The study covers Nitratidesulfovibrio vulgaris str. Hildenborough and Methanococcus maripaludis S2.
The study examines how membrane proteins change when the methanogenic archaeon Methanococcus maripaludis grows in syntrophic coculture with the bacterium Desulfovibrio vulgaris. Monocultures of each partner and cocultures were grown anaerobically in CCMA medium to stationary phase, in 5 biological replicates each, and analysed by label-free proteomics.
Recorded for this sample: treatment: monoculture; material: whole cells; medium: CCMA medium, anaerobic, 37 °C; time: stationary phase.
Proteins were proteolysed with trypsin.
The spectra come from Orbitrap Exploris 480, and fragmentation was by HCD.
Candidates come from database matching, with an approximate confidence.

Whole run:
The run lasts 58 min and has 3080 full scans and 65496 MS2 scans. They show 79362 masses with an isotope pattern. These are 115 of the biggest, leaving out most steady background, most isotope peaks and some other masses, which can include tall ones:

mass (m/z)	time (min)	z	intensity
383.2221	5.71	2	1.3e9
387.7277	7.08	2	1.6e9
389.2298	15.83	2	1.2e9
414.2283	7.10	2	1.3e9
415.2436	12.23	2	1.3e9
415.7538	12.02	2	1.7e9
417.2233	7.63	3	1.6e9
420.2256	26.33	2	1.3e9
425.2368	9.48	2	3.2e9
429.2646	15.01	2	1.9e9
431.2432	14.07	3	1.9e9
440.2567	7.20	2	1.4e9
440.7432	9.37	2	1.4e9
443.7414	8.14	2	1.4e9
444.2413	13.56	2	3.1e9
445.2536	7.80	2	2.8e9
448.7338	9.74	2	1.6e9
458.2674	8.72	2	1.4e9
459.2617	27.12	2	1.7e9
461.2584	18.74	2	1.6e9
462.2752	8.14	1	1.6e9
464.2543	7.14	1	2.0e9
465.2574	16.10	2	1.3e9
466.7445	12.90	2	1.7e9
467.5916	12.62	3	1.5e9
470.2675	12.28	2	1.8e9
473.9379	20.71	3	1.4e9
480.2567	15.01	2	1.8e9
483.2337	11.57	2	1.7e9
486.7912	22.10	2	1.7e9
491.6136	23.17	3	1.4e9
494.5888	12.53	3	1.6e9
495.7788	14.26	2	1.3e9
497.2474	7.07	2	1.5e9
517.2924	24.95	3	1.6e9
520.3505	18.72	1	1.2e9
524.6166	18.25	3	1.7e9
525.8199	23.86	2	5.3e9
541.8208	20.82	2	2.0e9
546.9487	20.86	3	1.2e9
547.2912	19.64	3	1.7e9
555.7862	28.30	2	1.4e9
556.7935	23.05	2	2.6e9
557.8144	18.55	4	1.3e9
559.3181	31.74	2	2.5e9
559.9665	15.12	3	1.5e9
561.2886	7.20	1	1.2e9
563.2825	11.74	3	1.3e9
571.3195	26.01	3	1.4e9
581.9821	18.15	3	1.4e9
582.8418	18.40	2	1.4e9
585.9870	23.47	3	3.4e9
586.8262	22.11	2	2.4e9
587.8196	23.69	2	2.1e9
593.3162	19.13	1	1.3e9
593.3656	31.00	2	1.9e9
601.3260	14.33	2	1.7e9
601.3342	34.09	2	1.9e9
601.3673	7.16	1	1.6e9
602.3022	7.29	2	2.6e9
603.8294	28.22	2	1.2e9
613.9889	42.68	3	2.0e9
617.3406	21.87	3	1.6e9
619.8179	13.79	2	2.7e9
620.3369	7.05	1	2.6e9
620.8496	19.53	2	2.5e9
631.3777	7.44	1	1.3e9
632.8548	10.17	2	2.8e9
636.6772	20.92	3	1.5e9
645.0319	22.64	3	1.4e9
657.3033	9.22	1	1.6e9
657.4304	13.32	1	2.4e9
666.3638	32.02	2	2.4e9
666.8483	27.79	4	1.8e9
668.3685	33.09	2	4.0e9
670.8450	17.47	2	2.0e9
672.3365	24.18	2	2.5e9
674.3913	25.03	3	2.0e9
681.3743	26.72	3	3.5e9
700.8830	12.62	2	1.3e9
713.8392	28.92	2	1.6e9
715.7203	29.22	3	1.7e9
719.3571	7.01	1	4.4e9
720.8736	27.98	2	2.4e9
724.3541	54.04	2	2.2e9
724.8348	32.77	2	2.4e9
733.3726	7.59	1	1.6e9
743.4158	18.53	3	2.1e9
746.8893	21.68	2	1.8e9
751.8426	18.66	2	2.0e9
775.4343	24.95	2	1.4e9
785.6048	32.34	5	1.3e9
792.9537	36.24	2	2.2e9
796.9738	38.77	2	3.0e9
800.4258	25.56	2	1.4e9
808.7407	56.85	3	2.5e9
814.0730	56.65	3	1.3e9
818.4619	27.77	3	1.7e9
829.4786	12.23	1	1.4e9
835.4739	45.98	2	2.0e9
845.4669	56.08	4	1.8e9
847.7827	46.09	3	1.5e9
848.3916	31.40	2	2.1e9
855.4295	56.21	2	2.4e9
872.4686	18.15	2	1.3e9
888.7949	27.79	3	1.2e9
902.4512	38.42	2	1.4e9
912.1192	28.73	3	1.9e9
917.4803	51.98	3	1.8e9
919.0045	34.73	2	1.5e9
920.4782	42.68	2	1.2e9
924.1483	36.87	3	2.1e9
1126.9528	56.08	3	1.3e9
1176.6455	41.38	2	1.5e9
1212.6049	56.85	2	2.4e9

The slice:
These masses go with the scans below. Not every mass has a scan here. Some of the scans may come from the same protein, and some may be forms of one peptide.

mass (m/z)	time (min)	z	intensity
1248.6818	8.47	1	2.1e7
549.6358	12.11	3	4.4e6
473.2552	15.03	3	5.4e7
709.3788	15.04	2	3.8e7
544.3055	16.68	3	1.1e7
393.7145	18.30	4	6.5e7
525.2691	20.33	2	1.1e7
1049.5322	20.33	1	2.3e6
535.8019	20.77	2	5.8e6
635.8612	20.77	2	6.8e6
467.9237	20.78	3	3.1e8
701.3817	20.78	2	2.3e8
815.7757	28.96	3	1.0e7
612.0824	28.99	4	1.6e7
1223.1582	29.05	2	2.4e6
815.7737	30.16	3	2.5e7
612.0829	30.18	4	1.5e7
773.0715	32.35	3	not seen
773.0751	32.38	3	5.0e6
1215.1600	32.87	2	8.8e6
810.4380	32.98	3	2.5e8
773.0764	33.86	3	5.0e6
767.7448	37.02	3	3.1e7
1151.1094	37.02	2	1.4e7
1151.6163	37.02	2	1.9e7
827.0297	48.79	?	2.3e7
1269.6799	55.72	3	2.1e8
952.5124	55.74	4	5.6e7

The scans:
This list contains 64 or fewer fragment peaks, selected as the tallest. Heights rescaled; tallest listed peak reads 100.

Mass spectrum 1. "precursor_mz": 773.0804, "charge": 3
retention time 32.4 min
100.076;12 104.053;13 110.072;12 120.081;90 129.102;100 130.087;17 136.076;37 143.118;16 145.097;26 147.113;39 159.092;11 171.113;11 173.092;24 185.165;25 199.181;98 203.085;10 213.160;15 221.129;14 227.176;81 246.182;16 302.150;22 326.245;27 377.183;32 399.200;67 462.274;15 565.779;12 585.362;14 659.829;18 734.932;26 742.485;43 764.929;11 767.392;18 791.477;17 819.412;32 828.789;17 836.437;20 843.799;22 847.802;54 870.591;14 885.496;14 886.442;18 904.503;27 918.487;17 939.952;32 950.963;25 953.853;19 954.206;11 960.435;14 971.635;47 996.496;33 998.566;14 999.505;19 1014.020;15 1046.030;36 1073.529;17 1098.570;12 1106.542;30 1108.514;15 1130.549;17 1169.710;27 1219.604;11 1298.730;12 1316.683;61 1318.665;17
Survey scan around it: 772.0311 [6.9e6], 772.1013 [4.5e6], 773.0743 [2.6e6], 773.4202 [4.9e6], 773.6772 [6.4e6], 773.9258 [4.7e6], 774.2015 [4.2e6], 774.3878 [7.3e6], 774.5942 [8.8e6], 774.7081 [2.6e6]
Suggested sequence: LIVLDM(ox)DGKPIGMVTEDDIVK (99%)
Source protein: CBS domain-containing protein (MMP1016, Q6LYH5)
Matched peaks: 129.10 is y1-H2O, 199.18 is a2, 227.18 is b2, 1316.68 is y12, 147.11 is y1, 1046.03 is y19++, 996.50 is y18++, 819.41 is y7, 939.95 is y17++, 1106.54 is y10, 326.25 is b3, 767.39 is precursor-NH3+++, 130.09 is y1-NH3, 918.49 is y8, 246.18 is y2, 1014.02 is y19-CH4SO++, 104.05 is imm. M

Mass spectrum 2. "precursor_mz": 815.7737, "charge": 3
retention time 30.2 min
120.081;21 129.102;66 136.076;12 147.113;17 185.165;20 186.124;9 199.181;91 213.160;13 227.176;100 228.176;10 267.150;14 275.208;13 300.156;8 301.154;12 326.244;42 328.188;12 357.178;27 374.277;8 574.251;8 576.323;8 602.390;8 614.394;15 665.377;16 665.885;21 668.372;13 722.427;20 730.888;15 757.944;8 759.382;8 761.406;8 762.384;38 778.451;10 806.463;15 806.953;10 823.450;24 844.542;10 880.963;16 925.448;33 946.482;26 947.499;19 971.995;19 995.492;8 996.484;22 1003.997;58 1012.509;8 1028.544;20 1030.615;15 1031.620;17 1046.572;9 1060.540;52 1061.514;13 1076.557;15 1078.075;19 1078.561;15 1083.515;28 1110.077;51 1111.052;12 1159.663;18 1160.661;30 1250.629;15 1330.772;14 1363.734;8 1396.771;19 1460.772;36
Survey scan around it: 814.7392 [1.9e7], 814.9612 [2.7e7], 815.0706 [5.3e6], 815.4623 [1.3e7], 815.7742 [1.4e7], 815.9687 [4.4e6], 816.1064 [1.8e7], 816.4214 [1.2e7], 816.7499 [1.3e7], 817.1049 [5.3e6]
Compared with scan 1, this peptide measures about 128.08 Da heavier. Recurring here: scan 1's b2, b3 and y1. Shifted by that mass, divided by the ion's charge: that scan's y7 to 947.50 (y8 here), y8 to 1046.57 (y9 here), y17++ to 1004.00 (y18++ here), y18++ to 1060.54 (y19++ here), y19++ to 1110.08 (y20++ here).
Suggested sequence: LIVLDMDGKPIGM(ox)VTEDDIVKK (99%)
Source protein: CBS domain-containing protein (MMP1016, Q6LYH5)
Matched peaks: 227.18 is b2, 199.18 is a2, 129.10 is y1-H2O, 1004.00 is y18++, 1060.54 is y19++, 1110.08 is y20++, 326.24 is b3, 1460.77 is y13, 946.48 is y17++, 823.45 is y15++, 1028.54 is y19-CH4SO++, 185.17 is internal IV-CO, 1396.77 is y13-CH4SO, 972.00 is y18-CH4SO++, 1078.08 is y20-CH4SO++, 947.50 is y8, 147.11 is y1, 880.96 is y16++, 1250.63 is y11, 730.89 is y13++, 213.16 is internal IV, 275.21 is y2, 328.19 is internal VLD, 301.15 is internal DGK, 1046.57 is y9, 186.12 is internal GK, 602.39 is y5, 995.49 is y18-NH3++, 1363.73 is y12, 374.28 is y3

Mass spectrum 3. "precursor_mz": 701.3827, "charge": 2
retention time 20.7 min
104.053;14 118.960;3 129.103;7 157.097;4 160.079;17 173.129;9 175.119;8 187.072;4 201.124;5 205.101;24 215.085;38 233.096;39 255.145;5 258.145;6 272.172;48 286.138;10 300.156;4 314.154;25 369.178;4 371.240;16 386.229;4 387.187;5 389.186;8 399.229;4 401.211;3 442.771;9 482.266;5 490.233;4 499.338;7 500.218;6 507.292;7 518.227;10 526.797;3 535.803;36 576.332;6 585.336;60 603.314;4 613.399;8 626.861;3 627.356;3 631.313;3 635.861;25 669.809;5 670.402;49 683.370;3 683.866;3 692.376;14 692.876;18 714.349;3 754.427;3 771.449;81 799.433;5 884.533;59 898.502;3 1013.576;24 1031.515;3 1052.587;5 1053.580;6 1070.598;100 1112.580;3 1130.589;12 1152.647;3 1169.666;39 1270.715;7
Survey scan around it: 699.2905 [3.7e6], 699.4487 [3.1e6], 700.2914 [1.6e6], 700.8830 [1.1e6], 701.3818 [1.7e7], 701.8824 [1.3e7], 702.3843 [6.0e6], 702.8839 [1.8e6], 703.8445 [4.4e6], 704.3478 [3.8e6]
Suggested sequence: MTVGELTGNKVPR (99%)
Source protein: CBS domain-containing protein (MMP1016, Q6LYH5)
Matched peaks: 1070.60 is y10, 771.45 is y7, 585.34 is y11++, 884.53 is y8, 670.40 is y6, 272.17 is y2, 233.10 is b2, 1169.67 is y11, 215.09 is b2-H2O, 535.80 is y10++, 314.15 is b3-H2O, 635.86 is y12++, 205.10 is a2, 1013.58 is y9, 692.88 is precursor-H2O++ isotope, 371.24 is y3, 692.38 is precursor-H2O++, 104.05 is imm. M, 1130.59 is b11, 518.23 is b5, 286.14 is internal VGE, 173.13 is internal TV-CO, 442.77 is y8++, 389.19 is b4, 175.12 is y1, 1270.72 is y12, 499.34 is y4, 507.29 is y9++, 129.10 is internal VG-CO, 1053.58 is y10-NH3, 258.15 is internal TVG, 500.22 is b5-H2O, 576.33 is y11-H2O++, 387.19 is internal TVGE, 255.15 is y2-NH3, 201.12 is internal TV, 1052.59 is y10-H2O, 603.31 is a6, 490.23 is a5, 300.16 is internal GEL, 187.07 is internal GE, 157.10 is internal VG, 386.23 is y7++, 754.43 is y7-NH3, 1112.58 is b11-H2O, 526.80 is y10-H2O++, 631.31 is b6, 626.86 is y12-H2O++, 1031.52 is b10, 714.35 is b7-H2O, 1152.65 is y11-NH3

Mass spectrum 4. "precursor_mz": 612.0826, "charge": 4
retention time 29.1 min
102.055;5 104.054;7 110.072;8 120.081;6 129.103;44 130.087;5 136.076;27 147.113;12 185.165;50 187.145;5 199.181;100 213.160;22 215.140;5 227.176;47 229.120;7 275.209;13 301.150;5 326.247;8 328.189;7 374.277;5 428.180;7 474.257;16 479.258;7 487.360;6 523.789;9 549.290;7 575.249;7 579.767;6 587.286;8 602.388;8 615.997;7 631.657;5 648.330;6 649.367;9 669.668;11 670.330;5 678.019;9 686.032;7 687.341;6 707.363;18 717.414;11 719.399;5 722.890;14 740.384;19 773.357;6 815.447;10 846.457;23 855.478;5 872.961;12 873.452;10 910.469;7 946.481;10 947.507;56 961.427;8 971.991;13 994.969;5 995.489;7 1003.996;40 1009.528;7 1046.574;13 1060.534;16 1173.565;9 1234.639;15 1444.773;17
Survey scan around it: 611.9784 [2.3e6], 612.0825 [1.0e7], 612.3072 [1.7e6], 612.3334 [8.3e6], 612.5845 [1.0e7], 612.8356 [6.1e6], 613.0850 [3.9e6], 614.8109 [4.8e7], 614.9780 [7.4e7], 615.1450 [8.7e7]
Same neutral mass as scan 2, at another charge. A modification may sit on another residue here, which would move the fragments between the two sites. The peaks in common include that scan's y2, y3, y5, y8, y9, y17++, y18++ and y19++.
Suggested sequence: LIVLDM(ox)DGKPIGMVTEDDIVKK (99%)
Source protein: CBS domain-containing protein (MMP1016, Q6LYH5)
Matched peaks: 199.18 is a2, 947.51 is y8, 185.17 is internal IV-CO, 227.18 is b2, 129.10 is y1-H2O, 1004.00 is y18++, 846.46 is y7, 213.16 is internal IV, 740.38 is y20+++, 707.36 is y19+++, 1444.77 is y13, 474.26 is y8++, 1060.53 is y19++, 1234.64 is y11, 722.89 is y13++, 971.99 is y18-CH4SO++, 1046.57 is y9, 275.21 is y2, 872.96 is y16++, 147.11 is y1, 717.41 is y6, 669.67 is y18+++, 815.45 is y15++, 946.48 is y17++, 523.79 is y9++, 602.39 is y5, 326.25 is b3, 328.19 is internal VLD, 104.05 is imm. M, 229.12 is internal LD, 995.49 is y18-NH3++, 487.36 is y4, 130.09 is y1-NH3, 102.06 is imm. E, 301.15 is internal DGK, 374.28 is y3

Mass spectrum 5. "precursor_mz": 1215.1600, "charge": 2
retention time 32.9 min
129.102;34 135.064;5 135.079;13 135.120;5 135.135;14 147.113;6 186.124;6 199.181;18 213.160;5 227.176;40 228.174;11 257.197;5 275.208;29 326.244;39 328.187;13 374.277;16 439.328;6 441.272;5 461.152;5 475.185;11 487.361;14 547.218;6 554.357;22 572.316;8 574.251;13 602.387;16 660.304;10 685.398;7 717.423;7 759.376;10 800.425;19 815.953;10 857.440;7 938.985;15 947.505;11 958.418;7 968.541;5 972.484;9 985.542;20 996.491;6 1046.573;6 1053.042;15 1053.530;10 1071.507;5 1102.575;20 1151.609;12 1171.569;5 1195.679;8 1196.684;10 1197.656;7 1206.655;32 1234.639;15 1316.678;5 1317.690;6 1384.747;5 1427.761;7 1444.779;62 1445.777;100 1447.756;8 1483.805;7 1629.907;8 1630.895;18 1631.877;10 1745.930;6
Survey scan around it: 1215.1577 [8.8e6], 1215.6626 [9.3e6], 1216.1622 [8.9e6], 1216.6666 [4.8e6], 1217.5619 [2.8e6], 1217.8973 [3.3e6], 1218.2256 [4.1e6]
Compared with scan 2, the neutral mass is about 15.99 Da lighter. Recurring here: scan 2's b2, b3, y1, y2, y3, y5, y8 and y9. Moved by the same mass: that scan's y11 to 1234.64, y13 to 1444.78.
Suggested sequence: LIVLDMDGKPIGMVTEDDIVKK (99%)
Source protein: CBS domain-containing protein (MMP1016, Q6LYH5)
Matched peaks: 1445.78 is y13 isotope, 1444.78 is y13, 227.18 is b2, 326.24 is b3, 129.10 is y1-H2O, 1206.66 is precursor-NH3++, 275.21 is y2, 554.36 is b5, 985.54 is b9, 800.43 is b7, 199.18 is a2, 374.28 is y3, 602.39 is y5, 1234.64 is y11, 487.36 is y4, 328.19 is internal VLD, 947.51 is y8, 475.19 is internal LDMD, 1196.68 is b11 isotope, 1195.68 is b11, 857.44 is b8, 1427.76 is y13-NH3, 717.42 is y6, 685.40 is b6, 186.12 is internal GK, 439.33 is b4, 147.11 is y1, 1046.57 is y9, 461.15 is internal TEDD, 213.16 is internal IV, 257.20 is y2-H2O, 441.27 is internal IVLD

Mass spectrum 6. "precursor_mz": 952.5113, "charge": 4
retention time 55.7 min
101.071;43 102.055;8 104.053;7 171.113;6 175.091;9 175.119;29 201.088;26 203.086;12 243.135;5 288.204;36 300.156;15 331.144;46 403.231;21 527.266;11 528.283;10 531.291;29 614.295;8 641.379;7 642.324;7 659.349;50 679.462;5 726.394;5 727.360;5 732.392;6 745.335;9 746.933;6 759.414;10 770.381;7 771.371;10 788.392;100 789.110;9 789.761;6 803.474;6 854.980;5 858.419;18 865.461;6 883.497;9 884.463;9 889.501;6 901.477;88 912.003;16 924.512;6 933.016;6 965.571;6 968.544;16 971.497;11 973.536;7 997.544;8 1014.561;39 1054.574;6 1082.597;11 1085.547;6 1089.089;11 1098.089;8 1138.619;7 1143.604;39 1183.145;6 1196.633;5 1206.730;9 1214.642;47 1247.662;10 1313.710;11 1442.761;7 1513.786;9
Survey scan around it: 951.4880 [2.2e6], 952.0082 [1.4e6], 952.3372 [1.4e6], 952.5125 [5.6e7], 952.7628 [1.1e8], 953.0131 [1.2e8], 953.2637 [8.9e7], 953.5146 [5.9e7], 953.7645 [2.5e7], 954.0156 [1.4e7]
Suggested sequence: MAQPVSMIINKPLITANIGDSVAEVAEILEQQDIR (99%)
Source protein: CBS domain-containing protein (MMP1016, Q6LYH5)
Matched peaks: 788.39 is y6, 901.48 is y7, 659.35 is y5, 1214.64 is y10, 331.14 is b3, 101.07 is imm. Q, 1143.60 is y9, 1014.56 is y8, 288.20 is y2, 175.12 is y1, 531.29 is y4, 201.09 is internal AE, 403.23 is y3, 858.42 is b8, 912.00 is b17++, 968.54 is b18++, 300.16 is internal VAE, 203.09 is b2, 1313.71 is y11, 527.27 is b5, 1089.09 is b21-H2O++, 1247.66 is b24++, 528.28 is internal PVSMI, 771.37 is y6-NH3, 745.34 is b7, 1513.79 is y13, 175.09 is a2, 1098.09 is b21++, 614.30 is b6, 102.06 is imm. E, 1138.62 is b22-H2O++, 1442.76 is y12, 104.05 is imm. M, 642.32 is y5-NH3, 770.38 is y6-H2O, 171.11 is internal IG, 1183.15 is b23++, 1085.55 is b10, 1054.57 is b20++, 243.14 is internal EI, 854.98 is b16++

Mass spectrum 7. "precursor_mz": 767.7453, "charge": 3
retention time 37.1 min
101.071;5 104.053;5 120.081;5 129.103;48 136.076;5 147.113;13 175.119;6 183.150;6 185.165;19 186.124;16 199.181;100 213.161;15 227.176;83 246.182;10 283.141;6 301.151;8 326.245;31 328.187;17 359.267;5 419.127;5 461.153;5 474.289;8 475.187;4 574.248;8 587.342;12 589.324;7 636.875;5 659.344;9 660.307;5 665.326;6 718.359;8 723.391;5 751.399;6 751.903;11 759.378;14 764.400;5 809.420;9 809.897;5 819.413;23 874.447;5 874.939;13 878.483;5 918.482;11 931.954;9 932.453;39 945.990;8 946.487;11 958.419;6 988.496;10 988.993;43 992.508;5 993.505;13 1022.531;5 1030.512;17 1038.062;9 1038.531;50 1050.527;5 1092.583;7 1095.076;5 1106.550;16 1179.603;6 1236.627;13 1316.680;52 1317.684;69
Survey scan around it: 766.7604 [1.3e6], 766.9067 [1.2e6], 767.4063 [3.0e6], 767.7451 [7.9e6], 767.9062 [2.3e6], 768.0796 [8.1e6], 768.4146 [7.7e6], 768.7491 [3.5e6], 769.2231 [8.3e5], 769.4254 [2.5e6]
Compared with scan 1, this peptide measures about 16.01 Da lighter. Shared peaks include that scan's b2, b3, y1, y2, y7, y8, y10 and y12. Moved by the same mass, divided by the ion's charge: that scan's y17++ to 931.95, y18++ to 988.50.
Suggested sequence: LIVLDMDGKPIGMVTEDDIVK (99%)
Source protein: CBS domain-containing protein (MMP1016, Q6LYH5)
Matched peaks: 199.18 is a2, 227.18 is b2, 1317.68 is y12 isotope, 1316.68 is y12, 129.10 is y1-H2O, 326.25 is b3, 819.41 is y7, 185.17 is internal IV-CO, 328.19 is internal VLD, 186.12 is internal GK, 1106.55 is y10, 213.16 is internal IV, 147.11 is y1, 918.48 is y8, 751.90 is y14++ isotope, 246.18 is y2, 988.50 is y18++, 931.95 is y17++, 474.29 is y4, 718.36 is y6, 301.15 is internal DGK, 589.32 is y5, 751.40 is y14++, 359.27 is y3, 419.13 is internal DMDG, 461.15 is internal TEDD, 874.45 is y16++, 104.05 is imm. M, 475.19 is internal LDMD

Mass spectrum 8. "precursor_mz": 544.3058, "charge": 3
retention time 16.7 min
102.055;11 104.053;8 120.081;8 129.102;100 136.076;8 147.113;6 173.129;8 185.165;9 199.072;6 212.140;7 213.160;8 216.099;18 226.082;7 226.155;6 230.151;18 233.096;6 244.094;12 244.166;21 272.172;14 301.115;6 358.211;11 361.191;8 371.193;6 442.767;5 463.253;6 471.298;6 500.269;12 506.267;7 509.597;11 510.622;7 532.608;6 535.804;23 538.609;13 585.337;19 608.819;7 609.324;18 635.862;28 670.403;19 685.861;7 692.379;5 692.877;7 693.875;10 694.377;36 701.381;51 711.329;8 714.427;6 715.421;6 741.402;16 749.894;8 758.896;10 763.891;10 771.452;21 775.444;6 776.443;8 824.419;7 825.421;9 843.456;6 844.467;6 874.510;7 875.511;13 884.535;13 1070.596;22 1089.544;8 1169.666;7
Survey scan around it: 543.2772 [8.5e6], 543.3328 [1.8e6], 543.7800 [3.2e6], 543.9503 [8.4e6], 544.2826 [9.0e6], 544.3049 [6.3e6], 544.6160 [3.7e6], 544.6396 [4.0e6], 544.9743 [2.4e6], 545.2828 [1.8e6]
Against scan 3, this peptide measures about 229.14 Da heavier. Shared peaks include scan 3's y7, y8, y8++, y10, y10++, y11, y11++ and y12++.
Suggested sequence: TKMTVGELTGNKVPR (99%)
Source protein: CBS domain-containing protein (MMP1016, Q6LYH5)
Matched peaks: 701.38 is y13++, 635.86 is y12++, 535.80 is y10++, 1070.60 is y10, 771.45 is y7, 670.40 is y6, 585.34 is y11++, 230.15 is b2, 272.17 is y2, 884.54 is y8, 102.06 is imm. E, 361.19 is b3, 104.05 is imm. M, 510.62 is y14+++, 212.14 is b2-H2O, 692.88 is y13-H2O++ isotope, 1169.67 is y11, 692.38 is y13-H2O++, 442.77 is y8++

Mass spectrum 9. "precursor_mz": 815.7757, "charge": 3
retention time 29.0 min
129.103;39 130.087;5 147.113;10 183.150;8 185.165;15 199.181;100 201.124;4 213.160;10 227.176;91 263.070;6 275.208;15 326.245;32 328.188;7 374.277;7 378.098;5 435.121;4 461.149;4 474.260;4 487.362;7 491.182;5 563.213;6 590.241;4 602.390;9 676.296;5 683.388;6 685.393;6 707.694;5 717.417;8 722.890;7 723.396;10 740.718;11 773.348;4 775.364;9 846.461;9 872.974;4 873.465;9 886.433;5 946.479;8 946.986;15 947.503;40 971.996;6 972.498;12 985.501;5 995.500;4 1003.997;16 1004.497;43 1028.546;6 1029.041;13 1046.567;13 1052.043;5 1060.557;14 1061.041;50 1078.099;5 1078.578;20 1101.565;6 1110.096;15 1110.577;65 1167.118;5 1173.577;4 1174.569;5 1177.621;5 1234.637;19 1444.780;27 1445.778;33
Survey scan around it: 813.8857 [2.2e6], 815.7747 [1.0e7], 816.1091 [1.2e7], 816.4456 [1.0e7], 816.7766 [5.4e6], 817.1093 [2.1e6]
Same neutral mass as scan 4, in a different charge state and at about the same time. The peaks in common include scan 4's y8++, y9, y11, y13, y13++, y16++, y17++ and y18++.
Suggested sequence: LIVLDM(ox)DGKPIGMVTEDDIVKK (99%)
Source protein: CBS domain-containing protein (MMP1016, Q6LYH5)
Matched peaks: 199.18 is a2, 227.18 is b2, 947.50 is y8, 129.10 is y1-H2O, 1445.78 is y13 isotope, 326.25 is b3, 1444.78 is y13, 1234.64 is y11, 1004.00 is y18++, 185.17 is internal IV-CO, 275.21 is y2, 946.99 is y17++ isotope, 1046.57 is y9, 972.50 is y18-CH4SO++ isotope, 213.16 is internal IV, 147.11 is y1, 723.40 is y13++ isotope, 846.46 is y7, 602.39 is y5, 717.42 is y6, 946.48 is y17++, 374.28 is y3, 722.89 is y13++, 328.19 is internal VLD, 487.36 is y4, 1101.57 is y20-NH3++, 972.00 is y18-CH4SO++, 683.39 is b6-H2O, 263.07 is internal DM(ox), 491.18 is internal LDM(ox)D, 1177.62 is y10, 378.10 is internal DM(ox)D, 130.09 is y1-NH3, 872.97 is y16++, 474.26 is y8++, 201.12 is internal VT, 461.15 is internal TEDD, 435.12 is internal DM(ox)DG

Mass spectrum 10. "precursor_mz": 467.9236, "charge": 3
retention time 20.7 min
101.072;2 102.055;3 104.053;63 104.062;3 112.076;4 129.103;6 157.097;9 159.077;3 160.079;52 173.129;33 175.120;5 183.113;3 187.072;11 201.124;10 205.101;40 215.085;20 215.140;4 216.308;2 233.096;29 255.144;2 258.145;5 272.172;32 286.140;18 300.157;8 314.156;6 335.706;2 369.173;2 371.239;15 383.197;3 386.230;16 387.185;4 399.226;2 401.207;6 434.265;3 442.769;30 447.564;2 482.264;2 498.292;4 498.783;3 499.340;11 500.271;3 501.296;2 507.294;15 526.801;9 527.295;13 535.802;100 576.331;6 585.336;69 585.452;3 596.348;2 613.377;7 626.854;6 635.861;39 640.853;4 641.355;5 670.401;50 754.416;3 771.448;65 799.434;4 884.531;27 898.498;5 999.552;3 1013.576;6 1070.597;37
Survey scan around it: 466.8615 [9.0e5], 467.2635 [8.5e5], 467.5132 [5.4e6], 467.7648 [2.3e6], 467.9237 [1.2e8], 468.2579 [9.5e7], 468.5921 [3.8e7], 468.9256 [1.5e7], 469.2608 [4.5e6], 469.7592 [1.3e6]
The same neutral mass as scan 3, at another charge and at about the same time. Shared peaks include scan 3's y8, y8++, y9, y9++, y10, y10++, y11++ and y12++.
Suggested sequence: MTVGELTGNKVPR (99%)
Source protein: CBS domain-containing protein (MMP1016, Q6LYH5)
Matched peaks: 535.80 is y10++, 585.34 is y11++, 771.45 is y7, 104.05 is imm. M, 670.40 is y6, 205.10 is a2, 635.86 is y12++, 1070.60 is y10, 173.13 is internal TV-CO, 272.17 is y2, 442.77 is y8++, 233.10 is b2, 884.53 is y8, 215.09 is b2-H2O, 286.14 is internal VGE, 386.23 is y7++, 371.24 is y3, 507.29 is y9++, 527.30 is y10-NH3++, 499.34 is y4, 187.07 is internal GE, 201.12 is internal TV, 526.80 is y10-H2O++, 157.10 is internal VG, 300.16 is internal GEL, 613.38 is y5, 576.33 is y11-H2O++, 314.16 is b3-H2O, 1013.58 is y9, 626.85 is y12-H2O++, 129.10 is internal VG-CO, 401.21 is internal GELT, 175.12 is y1, 258.15 is internal TVG, 215.14 is internal LT, 387.19 is internal TVGE, 102.06 is imm. E, 754.42 is y7-NH3, 498.78 is y9-NH3++, 183.11 is internal TV-H2O, 159.08 is internal TG, 596.35 is y5-NH3, 335.71 is y6++, 255.14 is y2-NH3, 399.23 is internal VGEL

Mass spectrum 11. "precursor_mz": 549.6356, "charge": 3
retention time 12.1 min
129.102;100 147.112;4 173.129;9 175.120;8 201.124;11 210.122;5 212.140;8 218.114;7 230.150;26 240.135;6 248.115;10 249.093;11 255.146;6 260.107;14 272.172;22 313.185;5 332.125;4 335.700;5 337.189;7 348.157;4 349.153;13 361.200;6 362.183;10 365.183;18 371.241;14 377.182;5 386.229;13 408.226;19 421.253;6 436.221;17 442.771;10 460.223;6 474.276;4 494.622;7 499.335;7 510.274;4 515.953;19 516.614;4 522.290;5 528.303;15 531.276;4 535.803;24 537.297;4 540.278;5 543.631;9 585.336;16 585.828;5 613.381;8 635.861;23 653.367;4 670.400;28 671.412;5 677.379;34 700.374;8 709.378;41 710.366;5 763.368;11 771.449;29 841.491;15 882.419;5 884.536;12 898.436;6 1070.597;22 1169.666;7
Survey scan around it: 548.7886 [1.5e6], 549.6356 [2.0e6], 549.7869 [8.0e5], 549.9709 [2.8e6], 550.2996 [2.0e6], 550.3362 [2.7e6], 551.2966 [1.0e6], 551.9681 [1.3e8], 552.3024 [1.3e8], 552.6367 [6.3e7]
Relative to scan 8, the neutral mass is about 15.99 Da heavier. The peaks in common include scan 8's y7, y8, y8++, y10, y10++, y11, y11++ and y12++. Shifted by that mass, divided by the ion's charge: scan 8's b3 to 377.18, y13++ to 709.38, y14+++ to 515.95.
Suggested sequence: TKM(ox)TVGELTGNKVPR (99%)
Source protein: CBS domain-containing protein (MMP1016, Q6LYH5)
Matched peaks: 709.38 is y13++, 677.38 is y13-CH4SO++, 771.45 is y7, 670.40 is y6, 230.15 is b2, 535.80 is y10++, 635.86 is y12++, 1070.60 is y10, 272.17 is y2, 515.95 is y14+++, 585.34 is y11++, 528.30 is precursor-CH4SO+++, 371.24 is y3, 386.23 is y7++, 884.54 is y8, 201.12 is internal TV, 249.09 is internal M(ox)T, 763.37 is b7, 442.77 is y8++, 173.13 is internal TV-CO, 543.63 is precursor-H2O+++, 175.12 is y1, 212.14 is b2-H2O, 700.37 is y13-H2O++, 613.38 is y5, 1169.67 is y11, 499.34 is y4, 460.22 is b4-H2O, 255.15 is y2-NH3, 335.70 is y6++, 377.18 is b3, 348.16 is internal M(ox)TV

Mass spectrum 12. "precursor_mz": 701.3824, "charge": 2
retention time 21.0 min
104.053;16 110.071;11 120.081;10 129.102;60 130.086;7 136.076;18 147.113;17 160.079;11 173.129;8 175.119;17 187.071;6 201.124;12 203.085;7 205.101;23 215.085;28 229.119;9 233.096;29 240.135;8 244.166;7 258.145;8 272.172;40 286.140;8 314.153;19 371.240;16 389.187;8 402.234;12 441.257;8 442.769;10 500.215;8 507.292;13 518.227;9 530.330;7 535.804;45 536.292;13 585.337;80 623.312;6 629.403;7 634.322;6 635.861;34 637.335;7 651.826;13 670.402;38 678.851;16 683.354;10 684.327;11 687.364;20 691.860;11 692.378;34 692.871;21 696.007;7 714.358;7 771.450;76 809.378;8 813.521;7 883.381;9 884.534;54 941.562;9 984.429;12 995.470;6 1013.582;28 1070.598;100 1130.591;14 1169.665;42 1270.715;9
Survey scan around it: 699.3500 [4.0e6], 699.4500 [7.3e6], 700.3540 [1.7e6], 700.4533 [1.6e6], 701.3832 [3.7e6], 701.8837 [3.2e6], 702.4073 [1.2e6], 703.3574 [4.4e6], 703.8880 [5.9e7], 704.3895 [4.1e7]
The same precursor as scan 3 and at about the same time. The peaks in common include scan 3's y9, y9++, y10, y10++, y11, y11++, y12 and y12++.
Suggested sequence: MTVGELTGNKVPR (99%)
Source protein: CBS domain-containing protein (MMP1016, Q6LYH5)
Matched peaks: 1070.60 is y10, 585.34 is y11++, 771.45 is y7, 884.53 is y8, 535.80 is y10++, 1169.67 is y11, 272.17 is y2, 670.40 is y6, 635.86 is y12++, 692.38 is precursor-H2O++, 233.10 is b2, 215.09 is b2-H2O, 1013.58 is y9, 205.10 is a2, 692.87 is precursor-NH3++, 314.15 is b3-H2O, 175.12 is y1, 104.05 is imm. M, 371.24 is y3, 1130.59 is b11, 507.29 is y9++, 201.12 is internal TV, 442.77 is y8++, 1270.72 is y12, 518.23 is b5, 173.13 is internal TV-CO, 500.22 is b5-H2O, 258.15 is internal TVG, 389.19 is b4, 240.14 is internal TVG-H2O, 286.14 is internal VGE, 714.36 is b7-H2O, 187.07 is internal GE

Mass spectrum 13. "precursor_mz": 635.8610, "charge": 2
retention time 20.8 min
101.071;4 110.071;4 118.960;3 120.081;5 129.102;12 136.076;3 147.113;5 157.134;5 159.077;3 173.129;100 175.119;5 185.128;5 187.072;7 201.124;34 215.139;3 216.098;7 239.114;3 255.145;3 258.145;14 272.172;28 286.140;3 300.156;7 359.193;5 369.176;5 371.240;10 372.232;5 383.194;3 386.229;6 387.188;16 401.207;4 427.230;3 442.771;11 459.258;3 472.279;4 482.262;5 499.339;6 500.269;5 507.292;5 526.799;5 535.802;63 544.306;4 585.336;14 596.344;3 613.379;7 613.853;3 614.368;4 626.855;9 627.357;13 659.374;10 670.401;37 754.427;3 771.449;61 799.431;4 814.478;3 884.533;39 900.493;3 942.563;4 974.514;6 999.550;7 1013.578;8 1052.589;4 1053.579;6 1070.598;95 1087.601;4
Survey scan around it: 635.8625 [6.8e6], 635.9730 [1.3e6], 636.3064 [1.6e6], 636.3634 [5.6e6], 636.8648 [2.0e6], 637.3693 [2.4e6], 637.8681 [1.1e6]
Compared with scan 10, the neutral mass is about 131.04 Da lighter. The two peak together, so the shorter may have broken off the longer in the ion source. Shared peaks include that scan's y7++, y8, y8++, y9, y9++, y10, y10++ and y11++.
Suggested sequence: TVGELTGNKVPR (99%)
Source protein: CBS domain-containing protein (MMP1016, Q6LYH5)
Matched peaks: 173.13 is a2, 1070.60 is y10, 535.80 is y10++, 771.45 is y7, 884.53 is y8, 670.40 is y6, 201.12 is b2, 272.17 is y2, 387.19 is b4, 585.34 is y11++, 258.15 is b3, 627.36 is precursor-H2O++ isotope, 442.77 is y8++, 371.24 is y3, 626.86 is precursor-H2O++, 1013.58 is y9, 613.38 is y5, 999.55 is b10, 300.16 is internal GEL, 187.07 is internal GE, 1053.58 is y10-NH3, 386.23 is y7++, 499.34 is y4, 507.29 is y9++, 359.19 is a4, 500.27 is b5, 482.26 is b5-H2O, 369.18 is b4-H2O, 175.12 is y1, 526.80 is y10-H2O++, 1052.59 is y10-H2O, 401.21 is internal GELT, 472.28 is a5, 215.14 is internal LT, 286.14 is internal VGE, 754.43 is y7-NH3, 255.15 is y2-NH3, 159.08 is internal TG

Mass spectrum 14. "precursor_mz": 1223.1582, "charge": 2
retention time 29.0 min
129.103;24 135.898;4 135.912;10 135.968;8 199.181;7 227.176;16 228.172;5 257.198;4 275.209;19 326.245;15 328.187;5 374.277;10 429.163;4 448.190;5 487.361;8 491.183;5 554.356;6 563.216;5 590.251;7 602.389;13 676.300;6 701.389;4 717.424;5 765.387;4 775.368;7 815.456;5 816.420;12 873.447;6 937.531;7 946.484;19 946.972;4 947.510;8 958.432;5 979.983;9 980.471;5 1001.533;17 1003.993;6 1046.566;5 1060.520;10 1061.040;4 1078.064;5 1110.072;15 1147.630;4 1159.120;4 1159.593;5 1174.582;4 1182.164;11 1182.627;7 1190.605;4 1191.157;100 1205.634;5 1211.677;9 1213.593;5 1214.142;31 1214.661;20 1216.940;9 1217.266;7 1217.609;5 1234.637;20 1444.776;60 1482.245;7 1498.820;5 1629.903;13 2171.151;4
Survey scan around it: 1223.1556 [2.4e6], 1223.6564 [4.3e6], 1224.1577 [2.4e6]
Same neutral mass as scan 4, at another charge and at about the same time. Shared peaks include that scan's y6, y8, y9, y11, y13, y15++, y17++ and y18++.
Suggested sequence: LIVLDM(ox)DGKPIGMVTEDDIVKK (99%)
Source protein: CBS domain-containing protein (MMP1016, Q6LYH5)
Matched peaks: 1191.16 is precursor-CH4SO++, 1444.78 is y13, 1214.14 is precursor-H2O++, 129.10 is y1-H2O, 1214.66 is precursor-NH3++, 1234.64 is y11, 275.21 is y2, 946.48 is y17++, 1001.53 is b9, 227.18 is b2, 326.25 is b3, 1110.07 is y20++, 1629.90 is y15, 602.39 is y5, 816.42 is b7, 374.28 is y3, 1211.68 is b11, 979.98 is b18++, 487.36 is y4, 947.51 is y8, 199.18 is a2, 1003.99 is y18++, 554.36 is b5, 873.45 is b8, 1159.59 is y10-H2O, 1217.61 is y11-NH3, 228.17 is internal VK, 717.42 is y6, 448.19 is internal M(ox)DGK, 491.18 is internal LDM(ox)D, 815.46 is y15++, 1046.57 is y9, 1498.82 is b14, 328.19 is internal VLD, 701.39 is b6, 257.20 is y2-H2O

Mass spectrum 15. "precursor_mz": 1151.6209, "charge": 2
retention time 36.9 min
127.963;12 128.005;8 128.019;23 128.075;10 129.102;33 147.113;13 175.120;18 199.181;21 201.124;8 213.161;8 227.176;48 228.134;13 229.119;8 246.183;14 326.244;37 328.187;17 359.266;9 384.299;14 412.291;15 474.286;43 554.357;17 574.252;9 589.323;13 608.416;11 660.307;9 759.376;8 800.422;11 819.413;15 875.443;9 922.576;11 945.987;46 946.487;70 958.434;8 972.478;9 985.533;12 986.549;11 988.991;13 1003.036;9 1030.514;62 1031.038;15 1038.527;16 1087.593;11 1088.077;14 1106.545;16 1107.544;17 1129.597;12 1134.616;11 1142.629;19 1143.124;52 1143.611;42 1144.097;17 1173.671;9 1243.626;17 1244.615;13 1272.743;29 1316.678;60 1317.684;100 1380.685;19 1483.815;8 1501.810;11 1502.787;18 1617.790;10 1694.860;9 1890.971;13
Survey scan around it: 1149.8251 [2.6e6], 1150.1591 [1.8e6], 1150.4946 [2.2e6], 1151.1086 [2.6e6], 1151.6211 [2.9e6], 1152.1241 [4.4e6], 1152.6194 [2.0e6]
Suggested sequence: LIVLDMDGKPIGMVTEDDIVK with an M+1 precursor (99%)
Source protein: CBS domain-containing protein (MMP1016, Q6LYH5)
Matched peaks: 1317.68 is y12 isotope, 1316.68 is y12, 227.18 is b2, 474.29 is y4, 326.24 is b3, 129.10 is y1-H2O, 199.18 is a2, 554.36 is b5, 328.19 is internal VLD, 1107.54 is y10 isotope, 1106.55 is y10, 819.41 is y7, 246.18 is y2, 147.11 is y1, 589.32 is y5, 985.53 is b9, 800.42 is b7, 1501.81 is y14, 359.27 is y3

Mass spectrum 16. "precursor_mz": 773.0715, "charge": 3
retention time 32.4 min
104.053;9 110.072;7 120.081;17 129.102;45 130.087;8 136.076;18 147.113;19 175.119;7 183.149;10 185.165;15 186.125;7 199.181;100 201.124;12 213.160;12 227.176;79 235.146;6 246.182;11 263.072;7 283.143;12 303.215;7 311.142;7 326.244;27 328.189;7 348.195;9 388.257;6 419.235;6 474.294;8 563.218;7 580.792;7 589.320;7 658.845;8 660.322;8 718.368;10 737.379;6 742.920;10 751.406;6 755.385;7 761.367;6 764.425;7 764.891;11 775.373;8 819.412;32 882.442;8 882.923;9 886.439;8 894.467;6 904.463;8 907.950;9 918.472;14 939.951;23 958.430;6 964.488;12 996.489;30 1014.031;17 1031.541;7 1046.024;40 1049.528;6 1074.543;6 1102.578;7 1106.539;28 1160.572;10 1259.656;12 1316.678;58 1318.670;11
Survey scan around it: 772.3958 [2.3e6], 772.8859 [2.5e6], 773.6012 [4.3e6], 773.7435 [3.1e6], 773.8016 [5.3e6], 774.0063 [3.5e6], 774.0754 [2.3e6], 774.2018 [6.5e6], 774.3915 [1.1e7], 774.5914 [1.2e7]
Same precursor as scan 1 and at about the same time. Recurring here: that scan's y2, y7, y8, y10, y12, y17++, y18++ and y19++.
Suggested sequence: LIVLDM(ox)DGKPIGMVTEDDIVK (99%)
Source protein: CBS domain-containing protein (MMP1016, Q6LYH5)
Matched peaks: 199.18 is a2, 227.18 is b2, 1316.68 is y12, 129.10 is y1-H2O, 1046.02 is y19++, 819.41 is y7, 996.49 is y18++, 1106.54 is y10, 326.24 is b3, 939.95 is y17++, 147.11 is y1, 1014.03 is y19-CH4SO++, 185.17 is internal IV-CO, 918.47 is y8, 201.12 is internal VT, 964.49 is y18-CH4SO++, 213.16 is internal IV, 246.18 is y2, 718.37 is y6, 907.95 is y17-CH4SO++, 104.05 is imm. M, 658.85 is y12++, 882.44 is y16++, 474.29 is y4, 130.09 is y1-NH3, 186.13 is internal GK, 589.32 is y5, 328.19 is internal VLD, 1102.58 is y20++, 263.07 is internal DM(ox), 1049.53 is y9, 751.41 is y14++

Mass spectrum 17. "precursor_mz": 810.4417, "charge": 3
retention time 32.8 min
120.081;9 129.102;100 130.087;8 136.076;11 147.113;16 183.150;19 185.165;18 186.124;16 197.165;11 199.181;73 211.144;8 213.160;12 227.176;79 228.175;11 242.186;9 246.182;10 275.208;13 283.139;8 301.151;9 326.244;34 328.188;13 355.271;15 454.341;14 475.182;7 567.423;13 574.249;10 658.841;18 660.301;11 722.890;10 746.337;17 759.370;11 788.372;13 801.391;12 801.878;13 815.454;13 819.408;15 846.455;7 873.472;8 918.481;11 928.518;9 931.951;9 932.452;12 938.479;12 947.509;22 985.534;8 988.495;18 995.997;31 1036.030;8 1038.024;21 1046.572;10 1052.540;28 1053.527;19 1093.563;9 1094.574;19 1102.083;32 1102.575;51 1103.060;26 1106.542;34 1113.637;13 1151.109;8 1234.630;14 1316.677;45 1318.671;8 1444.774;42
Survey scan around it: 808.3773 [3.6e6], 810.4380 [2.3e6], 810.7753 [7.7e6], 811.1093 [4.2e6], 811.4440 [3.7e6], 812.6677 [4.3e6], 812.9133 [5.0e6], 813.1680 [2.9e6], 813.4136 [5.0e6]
The same neutral mass as scan 5, in a different charge state and at about the same time. Shared peaks include scan 5's b3, b9, y1, y2, y8, y9, y11 and y13.
Suggested sequence: LIVLDMDGKPIGMVTEDDIVKK (99%)
Source protein: CBS domain-containing protein (MMP1016, Q6LYH5)
Matched peaks: 129.10 is y1-H2O, 227.18 is b2, 199.18 is a2, 1444.77 is y13, 326.24 is b3, 1102.08 is y20++, 996.00 is y18++, 1052.54 is y19++, 947.51 is y8, 147.11 is y1, 1234.63 is y11, 328.19 is internal VLD, 275.21 is y2, 815.45 is y15++, 938.48 is y17++, 1046.57 is y9, 722.89 is y13++, 1093.56 is y20-NH3++, 301.15 is internal DGK, 130.09 is y1-NH3, 985.53 is b9, 846.46 is y7

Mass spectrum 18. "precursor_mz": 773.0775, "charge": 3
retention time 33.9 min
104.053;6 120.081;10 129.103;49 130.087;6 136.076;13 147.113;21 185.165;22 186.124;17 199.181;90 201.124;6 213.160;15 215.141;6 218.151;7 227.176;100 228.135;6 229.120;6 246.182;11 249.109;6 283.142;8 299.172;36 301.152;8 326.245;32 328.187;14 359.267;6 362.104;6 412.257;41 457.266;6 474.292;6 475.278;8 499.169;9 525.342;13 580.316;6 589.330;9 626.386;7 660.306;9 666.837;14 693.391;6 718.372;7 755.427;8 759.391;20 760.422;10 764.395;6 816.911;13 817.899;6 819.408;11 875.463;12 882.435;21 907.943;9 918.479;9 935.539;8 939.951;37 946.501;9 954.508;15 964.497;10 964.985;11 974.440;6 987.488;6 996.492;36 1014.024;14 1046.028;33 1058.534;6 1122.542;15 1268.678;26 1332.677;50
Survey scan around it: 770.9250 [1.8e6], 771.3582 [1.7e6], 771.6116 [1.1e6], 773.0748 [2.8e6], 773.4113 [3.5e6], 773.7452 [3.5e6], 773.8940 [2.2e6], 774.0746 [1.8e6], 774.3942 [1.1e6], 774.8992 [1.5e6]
The same precursor as scan 1. A modification may sit on another residue here, which would move the fragments between the two sites. Shared peaks include scan 1's b3, y1, y2, y7, y8, y17++, y18++ and y19++.
Suggested sequence: LIVLDMDGKPIGM(ox)VTEDDIVK (99%)
Source protein: CBS domain-containing protein (MMP1016, Q6LYH5)
Matched peaks: 227.18 is b2, 199.18 is a2, 1332.68 is y12, 129.10 is y1-H2O, 939.95 is y17++, 996.49 is y18++, 1046.03 is y19++, 326.25 is b3, 1268.68 is y12-CH4SO, 185.17 is internal IV-CO, 147.11 is y1, 882.44 is y16++, 759.39 is y14++, 186.12 is internal GK, 1122.54 is y10, 213.16 is internal IV, 1014.02 is y19-CH4SO++, 666.84 is y12++, 328.19 is internal VLD, 816.91 is y15++, 819.41 is y7, 246.18 is y2, 964.50 is y18-CH4SO++, 589.33 is y5, 907.94 is y17-CH4SO++, 918.48 is y8, 301.15 is internal DGK, 718.37 is y6, 1058.53 is y10-CH4SO, 474.29 is y4, 130.09 is y1-NH3, 457.27 is y4-NH3, 229.12 is internal LD, 201.12 is internal VT, 987.49 is y18-H2O++, 104.05 is imm. M, 362.10 is internal DMD, 359.27 is y3

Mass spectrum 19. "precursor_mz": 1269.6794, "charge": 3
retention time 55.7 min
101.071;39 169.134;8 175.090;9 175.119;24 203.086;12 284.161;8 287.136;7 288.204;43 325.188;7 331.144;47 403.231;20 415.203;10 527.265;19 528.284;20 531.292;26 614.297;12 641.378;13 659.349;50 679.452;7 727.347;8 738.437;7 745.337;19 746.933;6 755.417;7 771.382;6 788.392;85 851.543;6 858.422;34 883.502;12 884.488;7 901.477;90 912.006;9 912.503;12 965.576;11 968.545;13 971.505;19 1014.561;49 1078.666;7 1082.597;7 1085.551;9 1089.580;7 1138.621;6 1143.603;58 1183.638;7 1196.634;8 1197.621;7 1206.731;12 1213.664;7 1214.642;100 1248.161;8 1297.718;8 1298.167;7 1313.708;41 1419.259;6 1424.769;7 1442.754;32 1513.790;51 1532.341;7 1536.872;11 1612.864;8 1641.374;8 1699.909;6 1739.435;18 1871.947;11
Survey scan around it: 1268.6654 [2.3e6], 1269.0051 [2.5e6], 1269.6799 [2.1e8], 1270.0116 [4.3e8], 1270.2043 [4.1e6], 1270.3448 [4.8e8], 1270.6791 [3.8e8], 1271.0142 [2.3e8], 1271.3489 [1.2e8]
Same neutral mass as scan 6, in a different charge state and at about the same time. Shared peaks include scan 6's y6, y7, y8, y9, y10, y11, y12 and y13.
Suggested sequence: MAQPVSMIINKPLITANIGDSVAEVAEILEQQDIR (99%)
Source protein: CBS domain-containing protein (MMP1016, Q6LYH5)
Matched peaks: 1214.64 is y10, 901.48 is y7, 788.39 is y6, 1143.60 is y9, 1513.79 is y13, 659.35 is y5, 1014.56 is y8, 331.14 is b3, 288.20 is y2, 1313.71 is y11, 101.07 is imm. Q, 858.42 is b8, 1442.75 is y12, 531.29 is y4, 175.12 is y1, 528.28 is internal PVSMI, 403.23 is y3, 527.27 is b5, 971.51 is b9, 745.34 is b7, 968.55 is b18++, 912.50 is b17++ isotope, 203.09 is b2, 614.30 is b6, 1536.87 is b14, 1871.95 is y17, 415.20 is internal PVSM, 175.09 is a2, 1085.55 is b10, 912.01 is b17++, 1612.86 is y14, 284.16 is internal PVS, 1089.58 is b21-NH3++, 325.19 is internal QPV, 1197.62 is y10-NH3, 287.14 is internal TAN, 1138.62 is b22-H2O++

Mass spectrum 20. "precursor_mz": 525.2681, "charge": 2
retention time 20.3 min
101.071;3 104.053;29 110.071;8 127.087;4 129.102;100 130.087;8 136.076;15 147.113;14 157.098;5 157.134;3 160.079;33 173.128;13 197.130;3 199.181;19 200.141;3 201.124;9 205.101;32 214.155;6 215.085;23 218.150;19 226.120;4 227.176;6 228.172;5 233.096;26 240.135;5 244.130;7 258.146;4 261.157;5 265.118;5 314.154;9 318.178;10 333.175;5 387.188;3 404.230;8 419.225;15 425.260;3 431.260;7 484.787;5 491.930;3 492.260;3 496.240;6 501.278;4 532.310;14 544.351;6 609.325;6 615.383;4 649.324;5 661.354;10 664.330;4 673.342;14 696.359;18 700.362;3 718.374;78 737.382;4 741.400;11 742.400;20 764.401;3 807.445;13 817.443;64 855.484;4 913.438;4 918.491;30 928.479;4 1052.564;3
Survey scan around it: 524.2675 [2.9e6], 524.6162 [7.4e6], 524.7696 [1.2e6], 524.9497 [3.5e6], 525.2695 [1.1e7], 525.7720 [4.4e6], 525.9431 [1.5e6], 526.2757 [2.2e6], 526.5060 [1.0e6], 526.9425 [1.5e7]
Against scan 10, this peptide measures about 352.23 Da lighter. The peaks in common include that scan's b2. Moved by the same mass: that scan's y4 to 147.11 (y1 here), y5 to 261.16 (y2 here), y6 to 318.18 (y3 here), y7 to 419.23 (y4 here), y8 to 532.31 (y5 here).
Suggested sequence: MTVGELTGNK (99%)
Source protein: CBS domain-containing protein (MMP1016, Q6LYH5)
Matched peaks: 129.10 is y1-H2O, 718.37 is y7, 817.44 is y8, 205.10 is a2, 918.49 is y9, 104.05 is imm. M, 233.10 is b2, 215.09 is b2-H2O, 419.23 is y4, 147.11 is y1, 532.31 is y5, 173.13 is internal TV-CO, 661.35 is y6, 318.18 is y3, 201.12 is internal TV, 314.15 is b3-H2O, 130.09 is y1-NH3, 244.13 is y2-NH3, 261.16 is y2, 157.10 is internal VG, 258.15 is y5-NH3++, 700.36 is y7-H2O, 387.19 is internal TVGE
Probable co-eluting peptide: VKYEDKISLYDAK, charge 3, m/z 524.62; its peaks: 218.15 is y2, 228.17 is b2, 333.18 is y3, 496.24 is y4, 609.33 is y5, 696.36 is y6, 1052.56 is y9

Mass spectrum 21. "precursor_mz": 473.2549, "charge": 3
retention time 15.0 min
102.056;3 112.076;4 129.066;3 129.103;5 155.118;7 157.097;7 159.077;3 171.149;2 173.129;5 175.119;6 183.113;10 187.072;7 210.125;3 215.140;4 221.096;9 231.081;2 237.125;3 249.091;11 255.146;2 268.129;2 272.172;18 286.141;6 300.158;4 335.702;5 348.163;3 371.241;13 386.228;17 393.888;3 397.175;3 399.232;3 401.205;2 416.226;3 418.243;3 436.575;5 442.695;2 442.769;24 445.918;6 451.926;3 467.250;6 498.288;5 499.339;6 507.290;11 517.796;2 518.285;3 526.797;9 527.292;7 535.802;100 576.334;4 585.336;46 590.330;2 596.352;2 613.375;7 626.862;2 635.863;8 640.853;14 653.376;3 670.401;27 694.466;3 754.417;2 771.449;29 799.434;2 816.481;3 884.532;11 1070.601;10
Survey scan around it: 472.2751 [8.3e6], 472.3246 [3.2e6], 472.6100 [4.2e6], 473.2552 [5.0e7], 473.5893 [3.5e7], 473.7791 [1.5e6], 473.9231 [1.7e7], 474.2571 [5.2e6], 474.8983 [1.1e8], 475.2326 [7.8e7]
Relative to scan 3, this peptide measures about 15.99 Da heavier. Recurring here: scan 3's y7++, y8, y8++, y9++, y10, y10++, y11++ and y12++. Moved by the same mass: that scan's b2 to 249.09.
Suggested sequence: M(ox)TVGELTGNKVPR (99%)
Source protein: CBS domain-containing protein (MMP1016, Q6LYH5)
Matched peaks: 535.80 is y10++, 585.34 is y11++, 771.45 is y7, 670.40 is y6, 442.77 is y8++, 272.17 is y2, 386.23 is y7++, 371.24 is y3, 507.29 is y9++, 249.09 is b2, 884.53 is y8, 1070.60 is y10, 526.80 is y10-H2O++, 221.10 is a2, 635.86 is y12++, 187.07 is internal GE, 613.38 is y5, 527.29 is y10-NH3++, 157.10 is internal VG, 467.25 is precursor-H2O+++, 175.12 is y1, 286.14 is internal VGE, 499.34 is y4, 129.10 is internal VG-CO, 498.29 is y9-H2O++, 335.70 is y6++, 300.16 is internal GEL, 576.33 is y11-H2O++, 215.14 is internal LT, 653.38 is y6-NH3, 348.16 is b3, 159.08 is internal TG, 102.06 is imm. E, 754.42 is y7-NH3, 231.08 is b2-H2O, 401.21 is internal GELT, 268.13 is internal VGE-H2O, 255.15 is y2-NH3, 596.35 is y5-NH3

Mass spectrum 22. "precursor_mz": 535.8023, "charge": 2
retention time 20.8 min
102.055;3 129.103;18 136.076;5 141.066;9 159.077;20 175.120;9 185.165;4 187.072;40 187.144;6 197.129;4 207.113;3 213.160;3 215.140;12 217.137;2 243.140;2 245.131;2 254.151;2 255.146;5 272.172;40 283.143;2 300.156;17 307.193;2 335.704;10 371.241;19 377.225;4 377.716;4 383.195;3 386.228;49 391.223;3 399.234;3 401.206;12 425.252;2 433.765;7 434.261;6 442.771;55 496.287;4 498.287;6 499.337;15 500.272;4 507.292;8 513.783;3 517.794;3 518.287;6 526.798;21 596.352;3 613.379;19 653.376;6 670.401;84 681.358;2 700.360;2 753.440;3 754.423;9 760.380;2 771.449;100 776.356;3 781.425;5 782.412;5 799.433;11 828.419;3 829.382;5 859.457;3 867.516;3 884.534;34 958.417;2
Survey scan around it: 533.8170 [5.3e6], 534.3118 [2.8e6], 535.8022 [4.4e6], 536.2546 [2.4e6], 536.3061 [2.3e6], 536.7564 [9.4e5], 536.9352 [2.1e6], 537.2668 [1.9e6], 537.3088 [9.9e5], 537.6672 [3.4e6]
Compared with scan 13, this peptide measures about 200.12 Da lighter. The two peak together, so the shorter may have broken off the longer in the ion source. Recurring here: that scan's y4, y5, y6, y7, y7++, y8, y8++ and y9++. Moved by the same mass: that scan's b4 to 187.07 (b2 here), b5 to 300.16 (b3 here), b10 to 799.43 (b8 here).
Suggested sequence: GELTGNKVPR (99%)
Source protein: CBS domain-containing protein (MMP1016, Q6LYH5)
Matched peaks: 771.45 is y7, 670.40 is y6, 442.77 is y8++, 386.23 is y7++, 187.07 is b2, 272.17 is y2, 884.53 is y8, 526.80 is precursor-H2O++, 159.08 is a2, 613.38 is y5, 371.24 is y3, 300.16 is b3, 499.34 is y4, 215.14 is internal LT, 401.21 is b4, 799.43 is b8, 335.70 is y6++, 175.12 is y1, 754.42 is y7-NH3, 507.29 is y9++, 433.77 is y8-H2O++, 434.26 is y8-NH3++, 653.38 is y6-NH3, 187.14 is internal LT-CO, 498.29 is y9-H2O++, 781.43 is b8-H2O, 782.41 is b8-NH3, 255.15 is y2-NH3, 377.23 is y7-H2O++, 377.72 is y7-NH3++, 197.13 is internal VP, 383.20 is b4-H2O, 596.35 is y5-NH3, 399.23 is internal GNKV, 753.44 is y7-H2O, 102.06 is imm. E, 700.36 is b7, 307.19 is y5++

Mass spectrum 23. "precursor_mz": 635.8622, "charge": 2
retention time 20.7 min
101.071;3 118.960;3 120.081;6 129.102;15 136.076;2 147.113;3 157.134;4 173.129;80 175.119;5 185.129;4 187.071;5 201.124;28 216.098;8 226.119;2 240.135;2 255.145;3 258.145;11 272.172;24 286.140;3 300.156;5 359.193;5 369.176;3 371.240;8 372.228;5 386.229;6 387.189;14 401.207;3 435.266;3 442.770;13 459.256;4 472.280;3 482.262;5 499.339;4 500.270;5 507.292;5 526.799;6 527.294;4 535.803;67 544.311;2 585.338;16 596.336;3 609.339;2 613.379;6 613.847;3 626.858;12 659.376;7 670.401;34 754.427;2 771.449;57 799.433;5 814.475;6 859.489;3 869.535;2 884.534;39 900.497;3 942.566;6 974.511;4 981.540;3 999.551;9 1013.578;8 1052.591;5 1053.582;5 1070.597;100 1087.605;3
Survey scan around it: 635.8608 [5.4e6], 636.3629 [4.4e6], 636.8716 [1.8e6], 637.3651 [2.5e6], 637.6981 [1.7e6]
Same precursor as scan 13 and at about the same time. Recurring here: that scan's y7++, y8, y8++, y9, y9++, y10, y10++ and y11++.
Suggested sequence: TVGELTGNKVPR (99%)
Source protein: CBS domain-containing protein (MMP1016, Q6LYH5)
Matched peaks: 1070.60 is y10, 173.13 is a2, 535.80 is y10++, 771.45 is y7, 884.53 is y8, 670.40 is y6, 201.12 is b2, 272.17 is y2, 585.34 is y11++, 387.19 is b4, 442.77 is y8++, 626.86 is precursor-H2O++, 258.15 is b3, 999.55 is b10, 371.24 is y3, 1013.58 is y9, 386.23 is y7++, 613.38 is y5, 526.80 is y10-H2O++, 187.07 is internal GE, 300.16 is internal GEL, 507.29 is y9++, 175.12 is y1, 359.19 is a4, 482.26 is b5-H2O, 1052.59 is y10-H2O, 500.27 is b5, 499.34 is y4, 527.29 is y10-NH3++, 401.21 is internal GELT, 369.18 is b4-H2O, 286.14 is internal VGE, 472.28 is a5, 981.54 is b10-H2O, 255.15 is y2-NH3, 754.43 is y7-NH3, 240.14 is b3-H2O

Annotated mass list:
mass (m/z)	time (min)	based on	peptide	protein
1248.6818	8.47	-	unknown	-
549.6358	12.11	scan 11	TKM(ox)TVGELTGNKVPR	CBS domain-containing protein (Q6LYH5)
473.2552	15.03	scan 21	M(ox)TVGELTGNKVPR	CBS domain-containing protein (Q6LYH5)
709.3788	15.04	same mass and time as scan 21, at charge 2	M(ox)TVGELTGNKVPR	CBS domain-containing protein (Q6LYH5)
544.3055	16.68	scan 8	TKMTVGELTGNKVPR	CBS domain-containing protein (Q6LYH5)
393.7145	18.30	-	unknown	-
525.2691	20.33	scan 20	MTVGELTGNK	CBS domain-containing protein (Q6LYH5)
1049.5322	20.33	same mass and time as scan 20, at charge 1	MTVGELTGNK	CBS domain-containing protein (Q6LYH5)
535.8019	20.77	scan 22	GELTGNKVPR	CBS domain-containing protein (Q6LYH5)
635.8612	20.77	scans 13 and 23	TVGELTGNKVPR	CBS domain-containing protein (Q6LYH5)
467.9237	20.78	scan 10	MTVGELTGNKVPR	CBS domain-containing protein (Q6LYH5)
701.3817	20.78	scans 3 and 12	MTVGELTGNKVPR	CBS domain-containing protein (Q6LYH5)
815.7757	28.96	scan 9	LIVLDM(ox)DGKPIGMVTEDDIVKK	CBS domain-containing protein (Q6LYH5)
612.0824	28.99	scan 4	LIVLDM(ox)DGKPIGMVTEDDIVKK	CBS domain-containing protein (Q6LYH5)
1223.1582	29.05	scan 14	LIVLDM(ox)DGKPIGMVTEDDIVKK	CBS domain-containing protein (Q6LYH5)
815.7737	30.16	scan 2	LIVLDMDGKPIGM(ox)VTEDDIVKK	CBS domain-containing protein (Q6LYH5)
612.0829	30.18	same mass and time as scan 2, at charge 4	LIVLDMDGKPIGM(ox)VTEDDIVKK	CBS domain-containing protein (Q6LYH5)
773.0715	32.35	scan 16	LIVLDM(ox)DGKPIGMVTEDDIVK	CBS domain-containing protein (Q6LYH5)
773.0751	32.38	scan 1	LIVLDM(ox)DGKPIGMVTEDDIVK	CBS domain-containing protein (Q6LYH5)
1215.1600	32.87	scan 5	LIVLDMDGKPIGMVTEDDIVKK	CBS domain-containing protein (Q6LYH5)
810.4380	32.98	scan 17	LIVLDMDGKPIGMVTEDDIVKK	CBS domain-containing protein (Q6LYH5)
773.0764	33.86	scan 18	LIVLDMDGKPIGM(ox)VTEDDIVK	CBS domain-containing protein (Q6LYH5)
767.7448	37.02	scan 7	LIVLDMDGKPIGMVTEDDIVK	CBS domain-containing protein (Q6LYH5)
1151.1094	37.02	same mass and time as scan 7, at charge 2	LIVLDMDGKPIGMVTEDDIVK	CBS domain-containing protein (Q6LYH5)
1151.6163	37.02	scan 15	LIVLDMDGKPIGMVTEDDIVK with an M+1 precursor	CBS domain-containing protein (Q6LYH5)
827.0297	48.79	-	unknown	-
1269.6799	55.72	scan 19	MAQPVSMIINKPLITANIGDSVAEVAEILEQQDIR	CBS domain-containing protein (Q6LYH5)
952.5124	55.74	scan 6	MAQPVSMIINKPLITANIGDSVAEVAEILEQQDIR	CBS domain-containing protein (Q6LYH5)

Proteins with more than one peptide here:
- Scans 1, 2, 3, 4, 5, 6, 7, 8, 9, 10, 11, 12, 13, 14, 15, 16, 17, 18, 19, 20, 21, 22 and 23: 8 peptides of CBS domain-containing protein (MMP1016, Q6LYH5). These scans cover residues 159-180 and 186-235 of its 413 residues.